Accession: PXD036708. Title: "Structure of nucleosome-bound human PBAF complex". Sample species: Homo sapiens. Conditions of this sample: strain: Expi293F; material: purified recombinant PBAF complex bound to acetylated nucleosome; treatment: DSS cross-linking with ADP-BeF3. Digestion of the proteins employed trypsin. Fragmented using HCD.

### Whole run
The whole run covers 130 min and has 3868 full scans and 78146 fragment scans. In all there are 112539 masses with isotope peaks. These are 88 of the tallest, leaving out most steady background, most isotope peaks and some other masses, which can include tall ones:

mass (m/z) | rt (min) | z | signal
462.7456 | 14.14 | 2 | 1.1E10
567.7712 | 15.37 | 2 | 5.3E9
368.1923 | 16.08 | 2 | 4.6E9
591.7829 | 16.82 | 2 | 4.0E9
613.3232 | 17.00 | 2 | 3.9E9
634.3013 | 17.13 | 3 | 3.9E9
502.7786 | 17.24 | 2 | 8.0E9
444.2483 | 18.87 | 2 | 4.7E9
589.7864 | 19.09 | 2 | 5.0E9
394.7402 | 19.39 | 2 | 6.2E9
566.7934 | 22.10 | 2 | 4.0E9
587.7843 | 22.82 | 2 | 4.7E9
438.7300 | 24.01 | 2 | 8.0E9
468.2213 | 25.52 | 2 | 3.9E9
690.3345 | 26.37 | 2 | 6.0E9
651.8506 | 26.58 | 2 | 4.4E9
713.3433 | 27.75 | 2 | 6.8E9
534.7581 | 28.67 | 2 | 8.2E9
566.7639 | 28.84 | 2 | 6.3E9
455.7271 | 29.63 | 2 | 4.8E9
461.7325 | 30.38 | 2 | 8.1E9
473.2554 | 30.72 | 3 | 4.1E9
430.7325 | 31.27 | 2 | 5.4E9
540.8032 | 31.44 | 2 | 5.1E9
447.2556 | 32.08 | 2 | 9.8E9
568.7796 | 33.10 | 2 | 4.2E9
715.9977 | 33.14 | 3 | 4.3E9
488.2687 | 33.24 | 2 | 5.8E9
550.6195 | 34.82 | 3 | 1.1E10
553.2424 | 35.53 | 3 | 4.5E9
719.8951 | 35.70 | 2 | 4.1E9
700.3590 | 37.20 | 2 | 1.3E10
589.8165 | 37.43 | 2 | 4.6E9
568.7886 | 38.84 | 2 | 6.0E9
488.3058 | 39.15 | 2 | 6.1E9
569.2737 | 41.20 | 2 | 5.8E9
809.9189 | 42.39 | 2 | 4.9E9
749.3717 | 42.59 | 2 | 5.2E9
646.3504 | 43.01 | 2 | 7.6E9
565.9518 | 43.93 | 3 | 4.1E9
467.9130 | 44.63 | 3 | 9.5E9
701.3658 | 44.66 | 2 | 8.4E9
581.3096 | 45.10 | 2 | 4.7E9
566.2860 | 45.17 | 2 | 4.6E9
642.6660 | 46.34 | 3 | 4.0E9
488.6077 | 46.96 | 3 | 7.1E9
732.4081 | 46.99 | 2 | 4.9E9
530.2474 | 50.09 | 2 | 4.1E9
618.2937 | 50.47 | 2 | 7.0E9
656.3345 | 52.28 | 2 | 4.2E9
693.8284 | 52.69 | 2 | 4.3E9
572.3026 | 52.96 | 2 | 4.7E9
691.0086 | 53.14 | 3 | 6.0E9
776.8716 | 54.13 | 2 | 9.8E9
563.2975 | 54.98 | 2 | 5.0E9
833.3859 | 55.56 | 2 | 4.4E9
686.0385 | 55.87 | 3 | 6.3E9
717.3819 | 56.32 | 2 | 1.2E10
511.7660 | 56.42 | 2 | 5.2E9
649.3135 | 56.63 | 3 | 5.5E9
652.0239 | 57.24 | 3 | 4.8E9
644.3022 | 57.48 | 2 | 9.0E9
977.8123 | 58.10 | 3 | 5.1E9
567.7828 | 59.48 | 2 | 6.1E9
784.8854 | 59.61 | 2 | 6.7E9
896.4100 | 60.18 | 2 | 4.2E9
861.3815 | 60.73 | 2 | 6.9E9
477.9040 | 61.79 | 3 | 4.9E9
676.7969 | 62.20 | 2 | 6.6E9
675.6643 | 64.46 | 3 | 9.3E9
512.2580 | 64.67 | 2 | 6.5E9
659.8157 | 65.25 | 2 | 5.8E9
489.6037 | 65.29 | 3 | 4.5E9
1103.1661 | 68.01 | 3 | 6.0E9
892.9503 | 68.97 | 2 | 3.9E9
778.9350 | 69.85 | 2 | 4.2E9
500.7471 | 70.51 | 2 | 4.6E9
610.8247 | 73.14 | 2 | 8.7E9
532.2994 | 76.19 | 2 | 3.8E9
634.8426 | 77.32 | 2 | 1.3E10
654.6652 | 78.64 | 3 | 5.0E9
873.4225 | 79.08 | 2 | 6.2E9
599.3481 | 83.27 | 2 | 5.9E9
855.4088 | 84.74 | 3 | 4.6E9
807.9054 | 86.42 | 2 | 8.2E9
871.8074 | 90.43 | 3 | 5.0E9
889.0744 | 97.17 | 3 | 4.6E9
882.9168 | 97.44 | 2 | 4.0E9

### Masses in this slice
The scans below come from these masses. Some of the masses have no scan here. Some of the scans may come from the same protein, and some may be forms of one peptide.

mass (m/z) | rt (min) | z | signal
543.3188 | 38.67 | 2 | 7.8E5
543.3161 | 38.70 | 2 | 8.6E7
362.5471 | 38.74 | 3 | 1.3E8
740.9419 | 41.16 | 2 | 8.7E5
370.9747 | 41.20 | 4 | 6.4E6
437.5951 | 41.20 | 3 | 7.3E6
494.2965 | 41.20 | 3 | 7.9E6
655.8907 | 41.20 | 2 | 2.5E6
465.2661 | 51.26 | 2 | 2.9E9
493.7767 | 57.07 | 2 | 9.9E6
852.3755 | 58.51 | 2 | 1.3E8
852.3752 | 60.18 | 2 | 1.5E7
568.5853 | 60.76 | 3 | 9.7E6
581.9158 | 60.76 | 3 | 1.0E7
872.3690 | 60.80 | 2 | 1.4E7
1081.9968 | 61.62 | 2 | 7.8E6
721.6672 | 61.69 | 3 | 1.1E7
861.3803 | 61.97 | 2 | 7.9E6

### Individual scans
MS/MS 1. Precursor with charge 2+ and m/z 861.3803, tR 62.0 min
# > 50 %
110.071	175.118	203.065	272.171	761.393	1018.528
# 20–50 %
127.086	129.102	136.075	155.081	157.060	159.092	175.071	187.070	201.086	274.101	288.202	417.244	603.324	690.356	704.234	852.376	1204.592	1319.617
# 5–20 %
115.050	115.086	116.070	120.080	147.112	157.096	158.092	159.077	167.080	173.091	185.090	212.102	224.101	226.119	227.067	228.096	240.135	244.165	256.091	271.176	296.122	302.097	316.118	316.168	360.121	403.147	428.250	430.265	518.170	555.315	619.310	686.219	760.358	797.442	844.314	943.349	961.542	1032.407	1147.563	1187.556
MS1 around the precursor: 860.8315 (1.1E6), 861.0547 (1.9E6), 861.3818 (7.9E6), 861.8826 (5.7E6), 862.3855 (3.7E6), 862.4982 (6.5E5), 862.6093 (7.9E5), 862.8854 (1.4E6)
Assignments:
ion	m/z
y_1	175.118
y_2	288.202
y_3	417.244
y_4	603.324
y_5	690.356
y_6	761.393
y_9	1018.528
y_10	1147.563
y_11	1204.592
y_12	1319.617
y_14++	760.358
b_2	203.065
b_3	274.101
b_4	403.147
b_5	518.170
b_7	704.234
b_11	1032.407
y_1-NH3	158.092
y_2-NH3	271.176
y_11-NH3	1187.556
b_3-H2O	256.091
b_7-H2O	686.219
a_2	175.071
precursor-H2O++	852.376
internal GT	159.077
internal AE-CO	173.091
internal DA	187.070
internal AE	201.086
internal EDG	302.097
Imm-W	159.092
Hits:
1. SDAEDGEGTVASWELR [0.99]
Protein: SWI/SNF-related matrix-associated actin-dependent regulator of chromatin subfamily D member 1 (SMARCD1, Q96GM5)

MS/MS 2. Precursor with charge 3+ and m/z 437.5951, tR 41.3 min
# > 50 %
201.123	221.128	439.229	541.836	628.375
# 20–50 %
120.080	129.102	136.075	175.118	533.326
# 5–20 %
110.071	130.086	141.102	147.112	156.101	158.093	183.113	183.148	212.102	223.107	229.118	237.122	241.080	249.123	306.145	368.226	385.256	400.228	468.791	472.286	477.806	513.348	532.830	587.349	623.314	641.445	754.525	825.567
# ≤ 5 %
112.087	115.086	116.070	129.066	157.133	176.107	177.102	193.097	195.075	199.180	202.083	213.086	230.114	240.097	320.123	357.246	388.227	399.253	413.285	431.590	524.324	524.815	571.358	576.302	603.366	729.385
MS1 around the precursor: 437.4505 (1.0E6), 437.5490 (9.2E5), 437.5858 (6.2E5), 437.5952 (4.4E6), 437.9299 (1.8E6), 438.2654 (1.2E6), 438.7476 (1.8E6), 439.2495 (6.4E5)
Assignments:
ion	m/z
y_1	147.112
y_3	357.246
y_4	513.348
y_5	641.445
y_6	754.525
y_7	825.567
y_7++	413.285
y_8++	477.806
y_9++	541.836
y_10+++	399.253
b_2	229.118
y_1-H2O	129.102
y_1-NH3	130.086
y_9-H2O++	532.830
y_9-NH3++	533.326
a_2	201.123
precursor-H2O+++	431.590
Imm-R-NH3	112.087
Hits:
1. DIQEALKRPIK [0.99]
Protein: SWI/SNF-related matrix-associated actin-dependent regulator of chromatin subfamily D member 1 (SMARCD1, Q96GM5)

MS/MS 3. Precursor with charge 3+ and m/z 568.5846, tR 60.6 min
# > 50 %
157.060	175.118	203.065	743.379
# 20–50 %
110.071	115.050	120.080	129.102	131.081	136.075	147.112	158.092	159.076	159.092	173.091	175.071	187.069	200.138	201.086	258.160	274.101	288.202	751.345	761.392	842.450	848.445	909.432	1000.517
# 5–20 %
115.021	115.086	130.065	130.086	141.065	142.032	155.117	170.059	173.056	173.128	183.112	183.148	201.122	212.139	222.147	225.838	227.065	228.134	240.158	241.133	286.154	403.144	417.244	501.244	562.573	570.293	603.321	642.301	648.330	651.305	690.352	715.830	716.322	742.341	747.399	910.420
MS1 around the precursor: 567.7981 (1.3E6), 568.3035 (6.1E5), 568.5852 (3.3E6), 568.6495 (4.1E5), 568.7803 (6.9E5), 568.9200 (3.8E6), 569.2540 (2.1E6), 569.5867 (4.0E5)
Assignments: no ion series assigned
Hits: no confident match

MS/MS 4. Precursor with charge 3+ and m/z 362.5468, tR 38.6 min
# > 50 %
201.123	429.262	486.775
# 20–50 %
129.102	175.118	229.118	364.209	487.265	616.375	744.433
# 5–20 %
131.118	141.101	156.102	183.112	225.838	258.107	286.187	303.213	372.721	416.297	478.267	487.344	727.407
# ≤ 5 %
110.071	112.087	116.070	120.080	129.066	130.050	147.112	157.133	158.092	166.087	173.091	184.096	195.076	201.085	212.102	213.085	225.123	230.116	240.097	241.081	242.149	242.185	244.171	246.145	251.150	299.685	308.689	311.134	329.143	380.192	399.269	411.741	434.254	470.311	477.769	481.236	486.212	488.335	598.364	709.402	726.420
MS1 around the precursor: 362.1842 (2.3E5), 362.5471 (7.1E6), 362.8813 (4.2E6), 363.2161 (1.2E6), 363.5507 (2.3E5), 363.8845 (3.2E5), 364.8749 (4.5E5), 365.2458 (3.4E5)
Assignments:
ion	m/z
y_1	175.118
y_2	303.213
y_3	416.297
y_4++	244.171
y_5	616.375
y_5++	308.689
y_6	744.433
y_6++	372.721
y_7++	429.262
y_8++	486.775
b_2	229.118
y_1-NH3	158.092
y_2-NH3	286.187
y_3-NH3	399.269
y_4-NH3	470.311
y_5-H2O	598.364
y_5-H2O++	299.685
y_6-H2O	726.420
y_6-NH3	727.407
y_6-NH3++	364.209
y_8-H2O++	477.769
y_8-NH3++	478.267
a_2	201.123
internal EA-CO	173.091
internal EA	201.085
internal QE-H2O	240.097
internal IQ	242.149
internal LK	242.185
internal QE	258.107
internal QEA-H2O	311.134
internal QEA	329.143
Imm-R-NH3	112.087
Hits:
1. LDIQEALKR [0.99]
Protein: SWI/SNF-related matrix-associated actin-dependent regulator of chromatin subfamily D member 1 (SMARCD1, Q96GM5)

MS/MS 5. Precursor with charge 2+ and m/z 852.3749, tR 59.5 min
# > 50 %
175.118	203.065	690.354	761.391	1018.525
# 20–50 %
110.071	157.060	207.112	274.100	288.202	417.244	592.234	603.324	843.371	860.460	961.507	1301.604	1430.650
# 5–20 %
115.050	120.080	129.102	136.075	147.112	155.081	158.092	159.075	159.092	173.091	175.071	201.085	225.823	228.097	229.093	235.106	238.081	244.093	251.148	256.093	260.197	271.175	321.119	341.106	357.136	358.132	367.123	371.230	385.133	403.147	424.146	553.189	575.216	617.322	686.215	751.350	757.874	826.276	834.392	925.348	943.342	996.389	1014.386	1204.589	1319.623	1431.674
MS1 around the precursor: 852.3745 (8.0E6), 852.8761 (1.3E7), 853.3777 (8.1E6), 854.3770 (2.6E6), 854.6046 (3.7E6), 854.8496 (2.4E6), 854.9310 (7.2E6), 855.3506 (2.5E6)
Relative to scan 1, the neutral mass is about 18.01 Da lighter. Shared peaks include that scan's y_1, y_2, y_3, y_4, y_5, y_6, y_9 and y_11. Moved by the same mass, divided by the ion's charge: that scan's y_12 to 1301.604, y_14++ to 751.350.
Assignments:
ion	m/z
y_1	175.118
y_2	288.202
y_3	417.244
y_4	603.324
y_5	690.354
y_6	761.391
y_7	860.460
y_8	961.507
y_9	1018.525
y_11	1204.589
y_12	1301.604
y_13	1430.650
y_14++	751.350
b_2	203.065
b_3	274.100
b_4	403.147
y_1-NH3	158.092
y_2-NH3	271.175
b_3-H2O	256.093
b_4-H2O	385.133
b_9-H2O	826.276
b_10-H2O	925.348
b_11-H2O	996.389
a_2	175.071
precursor-H2O++	843.371
internal GT	159.075
internal AE-CO	173.091
internal AE	201.085
internal GEG	244.093
internal D[Dehydrated]GEG	341.106
Imm-W	159.092
Hits:
1. SDAED[Dehydrated]GEGTVASWELR [0.75]
2. SDAE[Dehydrated]DGEGTVASWELR [0.10]
Protein: SWI/SNF-related matrix-associated actin-dependent regulator of chromatin subfamily D member 1 (SMARCD1, Q96GM5)

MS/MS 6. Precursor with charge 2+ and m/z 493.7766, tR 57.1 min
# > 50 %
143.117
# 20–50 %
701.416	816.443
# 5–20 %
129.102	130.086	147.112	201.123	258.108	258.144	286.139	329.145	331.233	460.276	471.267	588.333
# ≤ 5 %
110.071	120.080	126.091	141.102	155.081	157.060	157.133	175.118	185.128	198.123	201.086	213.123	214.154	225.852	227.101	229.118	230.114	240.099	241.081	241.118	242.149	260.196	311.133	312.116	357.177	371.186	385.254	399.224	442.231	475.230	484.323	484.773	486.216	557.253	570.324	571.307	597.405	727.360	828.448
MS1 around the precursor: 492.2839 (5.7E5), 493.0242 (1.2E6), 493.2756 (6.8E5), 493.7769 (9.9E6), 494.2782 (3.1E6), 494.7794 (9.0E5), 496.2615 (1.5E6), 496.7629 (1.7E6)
Assignments:
ion	m/z
y_1	147.112
y_2	260.196
y_3	331.233
y_4	460.276
y_5	588.333
y_6	701.416
y_7	816.443
b_2	286.139
b_3	399.224
b_6	727.360
y_1-H2O	129.102
y_1-NH3	130.086
y_5-H2O	570.324
y_5-NH3	571.307
a_1	143.117
a_2	258.144
precursor-H2O++	484.773
internal AL-CO	157.133
internal AL	185.128
internal EA	201.086
internal DI-CO	201.123
internal IQ-CO	214.154
internal DI	229.118
internal QE-CO	230.114
internal QE-H2O	240.099
internal IQ	242.149
internal QE	258.108
internal QEA-H2O	311.133
internal QEA	329.145
internal DIQ	357.177
internal IQEA	442.231
internal DIQE	486.216
Hits:
1. [Carbamidomethyl]-LDIQEALK [0.85]
Protein: SWI/SNF-related matrix-associated actin-dependent regulator of chromatin subfamily D member 1 (SMARCD1, Q96GM5)

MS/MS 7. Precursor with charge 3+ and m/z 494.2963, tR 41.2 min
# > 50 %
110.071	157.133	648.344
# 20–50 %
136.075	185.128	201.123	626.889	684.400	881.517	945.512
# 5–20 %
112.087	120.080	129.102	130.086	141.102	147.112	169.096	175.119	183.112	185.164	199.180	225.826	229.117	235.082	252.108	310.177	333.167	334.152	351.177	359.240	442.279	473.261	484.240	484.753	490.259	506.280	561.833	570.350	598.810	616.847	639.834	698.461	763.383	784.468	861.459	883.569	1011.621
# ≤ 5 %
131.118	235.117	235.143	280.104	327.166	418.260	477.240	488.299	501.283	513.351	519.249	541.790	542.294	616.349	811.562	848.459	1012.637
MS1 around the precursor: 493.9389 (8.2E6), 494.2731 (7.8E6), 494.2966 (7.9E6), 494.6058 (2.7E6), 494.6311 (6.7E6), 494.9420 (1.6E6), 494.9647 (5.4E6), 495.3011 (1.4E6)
Relative to scan 2, the neutral mass is about 170.10 Da heavier. The two peak together, so the shorter may have broken off the longer in the ion source. Recurring here: scan 2's y_1 and y_4. Moved by the same mass, divided by the ion's charge: scan 2's y_5 to 811.562 (y_6 here), y_9++ to 626.889 (y_10++ here).
Assignments:
ion	m/z
y_1	147.112
y_4	513.351
y_5	698.461
y_6	811.562
y_8	1011.621
y_9++	570.350
y_10++	626.889
y_10+++	418.260
y_11++	684.400
b_2	229.117
y_1-H2O	129.102
y_1-NH3	130.086
y_9-NH3++	561.833
a_2	201.123
precursor-H2O+++	488.299
Imm-R-NH3	112.087
Hits:
1. LDIQEALK[Carbamidomethyl]RPIK [0.90]
Protein: SWI/SNF-related matrix-associated actin-dependent regulator of chromatin subfamily D member 1 (SMARCD1, Q96GM5)

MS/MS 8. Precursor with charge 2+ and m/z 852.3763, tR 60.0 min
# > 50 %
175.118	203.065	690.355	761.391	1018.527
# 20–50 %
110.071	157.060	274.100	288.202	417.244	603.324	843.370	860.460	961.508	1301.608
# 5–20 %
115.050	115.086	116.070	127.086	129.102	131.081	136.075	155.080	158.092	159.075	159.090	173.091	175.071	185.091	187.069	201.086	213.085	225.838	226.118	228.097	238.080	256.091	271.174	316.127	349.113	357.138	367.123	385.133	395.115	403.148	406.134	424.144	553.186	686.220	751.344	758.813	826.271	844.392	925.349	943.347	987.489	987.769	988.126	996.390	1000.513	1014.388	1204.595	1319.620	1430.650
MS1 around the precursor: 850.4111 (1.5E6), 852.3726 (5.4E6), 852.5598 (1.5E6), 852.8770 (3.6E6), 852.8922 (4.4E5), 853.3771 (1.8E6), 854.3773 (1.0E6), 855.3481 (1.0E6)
Against scan 1, this peptide measures about 18.01 Da lighter. The peaks in common include scan 1's y_1, y_2, y_3, y_4, y_5, y_6, y_9 and y_11. Moved by the same mass, divided by the ion's charge: scan 1's b_7 to 686.220, y_12 to 1301.608, y_14++ to 751.344.
Assignments:
ion	m/z
y_1	175.118
y_2	288.202
y_3	417.244
y_4	603.324
y_5	690.355
y_6	761.391
y_7	860.460
y_8	961.508
y_9	1018.527
y_11	1204.595
y_12	1301.608
y_13	1430.650
y_14++	751.344
b_2	203.065
b_3	274.100
b_4	403.148
b_7	686.220
y_1-NH3	158.092
y_2-NH3	271.174
y_9-H2O	1000.513
b_3-H2O	256.091
b_4-H2O	385.133
b_10-H2O	925.349
b_11-H2O	996.390
a_2	175.071
precursor-H2O++	843.370
internal GT-CO	131.081
internal GT	159.075
internal AE-CO	173.091
internal DA	187.069
internal AE	201.086
internal WE	316.127
Imm-W	159.090
Hits:
1. SDAED[Dehydrated]GEGTVASWELR [0.55]
2. SDAE[Dehydrated]DGEGTVASWELR [0.35]
Protein: SWI/SNF-related matrix-associated actin-dependent regulator of chromatin subfamily D member 1 (SMARCD1, Q96GM5)

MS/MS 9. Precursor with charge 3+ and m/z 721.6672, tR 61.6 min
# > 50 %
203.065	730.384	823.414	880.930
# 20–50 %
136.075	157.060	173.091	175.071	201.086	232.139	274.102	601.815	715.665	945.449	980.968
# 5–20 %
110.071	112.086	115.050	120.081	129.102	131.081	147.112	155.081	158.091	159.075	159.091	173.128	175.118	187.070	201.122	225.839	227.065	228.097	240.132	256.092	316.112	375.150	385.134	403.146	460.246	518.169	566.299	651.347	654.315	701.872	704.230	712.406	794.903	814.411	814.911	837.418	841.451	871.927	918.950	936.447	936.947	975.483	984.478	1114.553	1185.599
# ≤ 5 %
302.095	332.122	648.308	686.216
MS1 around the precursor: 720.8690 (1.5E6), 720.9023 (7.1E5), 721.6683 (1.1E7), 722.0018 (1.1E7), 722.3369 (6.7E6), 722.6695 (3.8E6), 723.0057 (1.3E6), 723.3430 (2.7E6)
Compared with scan 1, this peptide measures about 441.23 Da heavier. The peaks in common include that scan's b_2, b_3, b_4, b_5, b_7 and y_1. Shifted by that mass, divided by the ion's charge: that scan's y_14++ to 980.968 (y_18++ here).
Assignments:
ion	m/z
y_1	175.118
y_2	232.139
y_4	460.246
y_9++	566.299
y_10++	601.815
y_11++	651.347
y_12++	701.872
y_13++	730.384
y_14++	794.903
y_15++	823.414
y_16++	880.930
y_17++	945.449
y_18++	980.968
y_18+++	654.315
b_2	203.065
b_3	274.102
b_4	403.146
b_5	518.169
b_7	704.230
y_1-NH3	158.091
y_6-NH3	712.406
y_7-NH3	841.451
y_9-NH3	1114.553
y_10-NH3	1185.599
y_15-H2O++	814.411
y_16-H2O++	871.927
y_17-H2O++	936.447
b_3-H2O	256.092
b_4-H2O	385.134
a_2	175.071
a_4	375.150
precursor-H2O+++	715.665
internal GT-CO	131.081
internal GT	159.075
internal AE-CO	173.091
internal TV-CO	173.128
internal DA	187.070
internal AE	201.086
internal TV	201.122
internal EDG	302.095
internal DAE	316.112
Imm-R-NH3	112.086
Imm-W	159.091
y_15-H2O++ 13C	814.911
y_17-H2O++ 13C	936.947
Hits:
1. SDAEDGEGTVASWELRVEGR [0.99]
Protein: SWI/SNF-related matrix-associated actin-dependent regulator of chromatin subfamily D member 1 (SMARCD1, Q96GM5)

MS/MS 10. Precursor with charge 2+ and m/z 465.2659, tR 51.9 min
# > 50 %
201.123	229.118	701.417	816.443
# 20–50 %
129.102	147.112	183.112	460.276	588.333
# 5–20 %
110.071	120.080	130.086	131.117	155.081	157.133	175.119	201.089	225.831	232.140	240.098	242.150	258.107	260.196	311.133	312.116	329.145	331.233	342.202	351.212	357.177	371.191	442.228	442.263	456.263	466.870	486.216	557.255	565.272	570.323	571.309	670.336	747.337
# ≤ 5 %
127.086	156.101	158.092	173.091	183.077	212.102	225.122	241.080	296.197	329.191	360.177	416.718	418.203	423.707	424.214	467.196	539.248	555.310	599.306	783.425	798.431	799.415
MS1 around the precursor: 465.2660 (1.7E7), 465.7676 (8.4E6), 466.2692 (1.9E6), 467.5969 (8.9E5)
Compared with scan 6, this peptide measures about 57.02 Da lighter. Shared peaks include that scan's y_1, y_2, y_3, y_4, y_5, y_6 and y_7. Moved by the same mass: that scan's b_2 to 229.118, b_3 to 342.202, b_6 to 670.336.
Assignments:
ion	m/z
y_1	147.112
y_2	260.196
y_3	331.233
y_4	460.276
y_5	588.333
y_6	701.417
y_6++	351.212
y_7	816.443
b_2	229.118
b_3	342.202
b_5	599.306
b_6	670.336
b_7	783.425
y_1-H2O	129.102
y_1-NH3	130.086
y_4-H2O	442.263
y_5-H2O	570.323
y_5-NH3	571.309
y_7-H2O	798.431
y_7-NH3	799.415
a_2	201.123
precursor-H2O++	456.263
internal QE-H2O	240.098
internal IQ	242.150
internal QE	258.107
internal QEA-H2O	311.133
internal QEA	329.145
internal DIQ	357.177
internal IQE	371.191
internal IQEA	442.228
internal DIQE	486.216
Hits:
1. LDIQEALK [0.99]
Protein: SWI/SNF-related matrix-associated actin-dependent regulator of chromatin subfamily D member 1 (SMARCD1, Q96GM5)

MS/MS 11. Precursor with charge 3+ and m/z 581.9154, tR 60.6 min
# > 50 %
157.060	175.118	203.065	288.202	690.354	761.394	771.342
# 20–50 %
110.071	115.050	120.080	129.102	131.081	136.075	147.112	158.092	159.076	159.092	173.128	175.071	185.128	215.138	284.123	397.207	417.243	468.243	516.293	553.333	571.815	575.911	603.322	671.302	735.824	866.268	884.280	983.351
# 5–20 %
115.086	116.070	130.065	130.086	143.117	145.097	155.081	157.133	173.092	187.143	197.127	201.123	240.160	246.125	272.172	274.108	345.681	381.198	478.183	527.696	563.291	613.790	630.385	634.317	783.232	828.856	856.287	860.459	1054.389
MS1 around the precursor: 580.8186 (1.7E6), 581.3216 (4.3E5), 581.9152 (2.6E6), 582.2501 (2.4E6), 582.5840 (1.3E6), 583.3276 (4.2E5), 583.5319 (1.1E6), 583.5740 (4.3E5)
Relative to scan 1, the neutral mass is about 21.98 Da heavier. Recurring here: scan 1's b_2, y_1, y_2, y_3, y_4, y_5 and y_6. Shifted by that mass, divided by the ion's charge: that scan's b_11 to 1054.389, y_14++ to 771.342.
Assignments:
ion	m/z
y_1	175.118
y_2	288.202
y_3	417.243
y_4	603.322
y_5	690.354
y_5++	345.681
y_6	761.394
y_6++	381.198
y_7	860.459
y_11++	613.790
y_12++	671.302
y_13++	735.824
y_14++	771.342
y_15++	828.856
b_2	203.065
b_8	783.232
b_9	884.280
b_10	983.351
b_11	1054.389
y_1-NH3	158.092
b_9-H2O	866.268
a_2	175.071
a_9	856.287
precursor-H2O+++	575.911
internal GT-CO	131.081
internal GT	159.076
internal TV-CO	173.128
internal TV	201.123
Imm-W	159.092
Hits:
1. SDAEDGEGTVASWELR + a sodium ion in place of a proton (+21.982 Da) (site open) [0.90]
Protein: SWI/SNF-related matrix-associated actin-dependent regulator of chromatin subfamily D member 1 (SMARCD1, Q96GM5)

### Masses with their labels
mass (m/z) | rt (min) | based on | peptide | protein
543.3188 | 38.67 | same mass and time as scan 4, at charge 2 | LDIQEALKR | SMARCD1
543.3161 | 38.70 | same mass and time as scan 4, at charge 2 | LDIQEALKR | SMARCD1
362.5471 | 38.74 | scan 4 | LDIQEALKR | SMARCD1
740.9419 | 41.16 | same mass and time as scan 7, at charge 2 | LDIQEALK[Carbamidomethyl]RPIK | SMARCD1
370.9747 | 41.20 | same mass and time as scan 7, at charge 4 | LDIQEALK[Carbamidomethyl]RPIK | SMARCD1
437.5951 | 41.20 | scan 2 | DIQEALKRPIK | SMARCD1
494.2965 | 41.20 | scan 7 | LDIQEALK[Carbamidomethyl]RPIK | SMARCD1
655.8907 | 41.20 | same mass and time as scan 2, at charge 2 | DIQEALKRPIK | SMARCD1
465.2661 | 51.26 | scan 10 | LDIQEALK | SMARCD1
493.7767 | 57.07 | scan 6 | [Carbamidomethyl]-LDIQEALK | SMARCD1
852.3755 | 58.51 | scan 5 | SDAED[Dehydrated]GEGTVASWELR (site uncertain) | SMARCD1
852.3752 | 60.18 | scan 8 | SDAED[Dehydrated]GEGTVASWELR (site uncertain) | SMARCD1
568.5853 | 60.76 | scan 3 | unknown | -
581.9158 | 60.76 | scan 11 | SDAEDGEGTVASWELR and a sodium ion in place of a proton (+21.982 Da), position not fixed by the fragments | SMARCD1
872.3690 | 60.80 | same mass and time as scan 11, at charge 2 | SDAEDGEGTVASWELR, carrying a sodium ion in place of a proton (+21.982 Da) at an undetermined site | SMARCD1
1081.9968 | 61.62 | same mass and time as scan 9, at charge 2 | SDAEDGEGTVASWELRVEGR | SMARCD1
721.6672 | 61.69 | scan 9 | SDAEDGEGTVASWELRVEGR | SMARCD1
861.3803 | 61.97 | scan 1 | SDAEDGEGTVASWELR | SMARCD1

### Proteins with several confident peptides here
- Scans 1, 2, 4, 5, 6, 7, 8, 9, 10 and 11: 6 peptides of SWI/SNF-related matrix-associated actin-dependent regulator of chromatin subfamily D member 1 (SMARCD1, Q96GM5). These scans cover residues 166-177 and 195-214 of its 515 residues.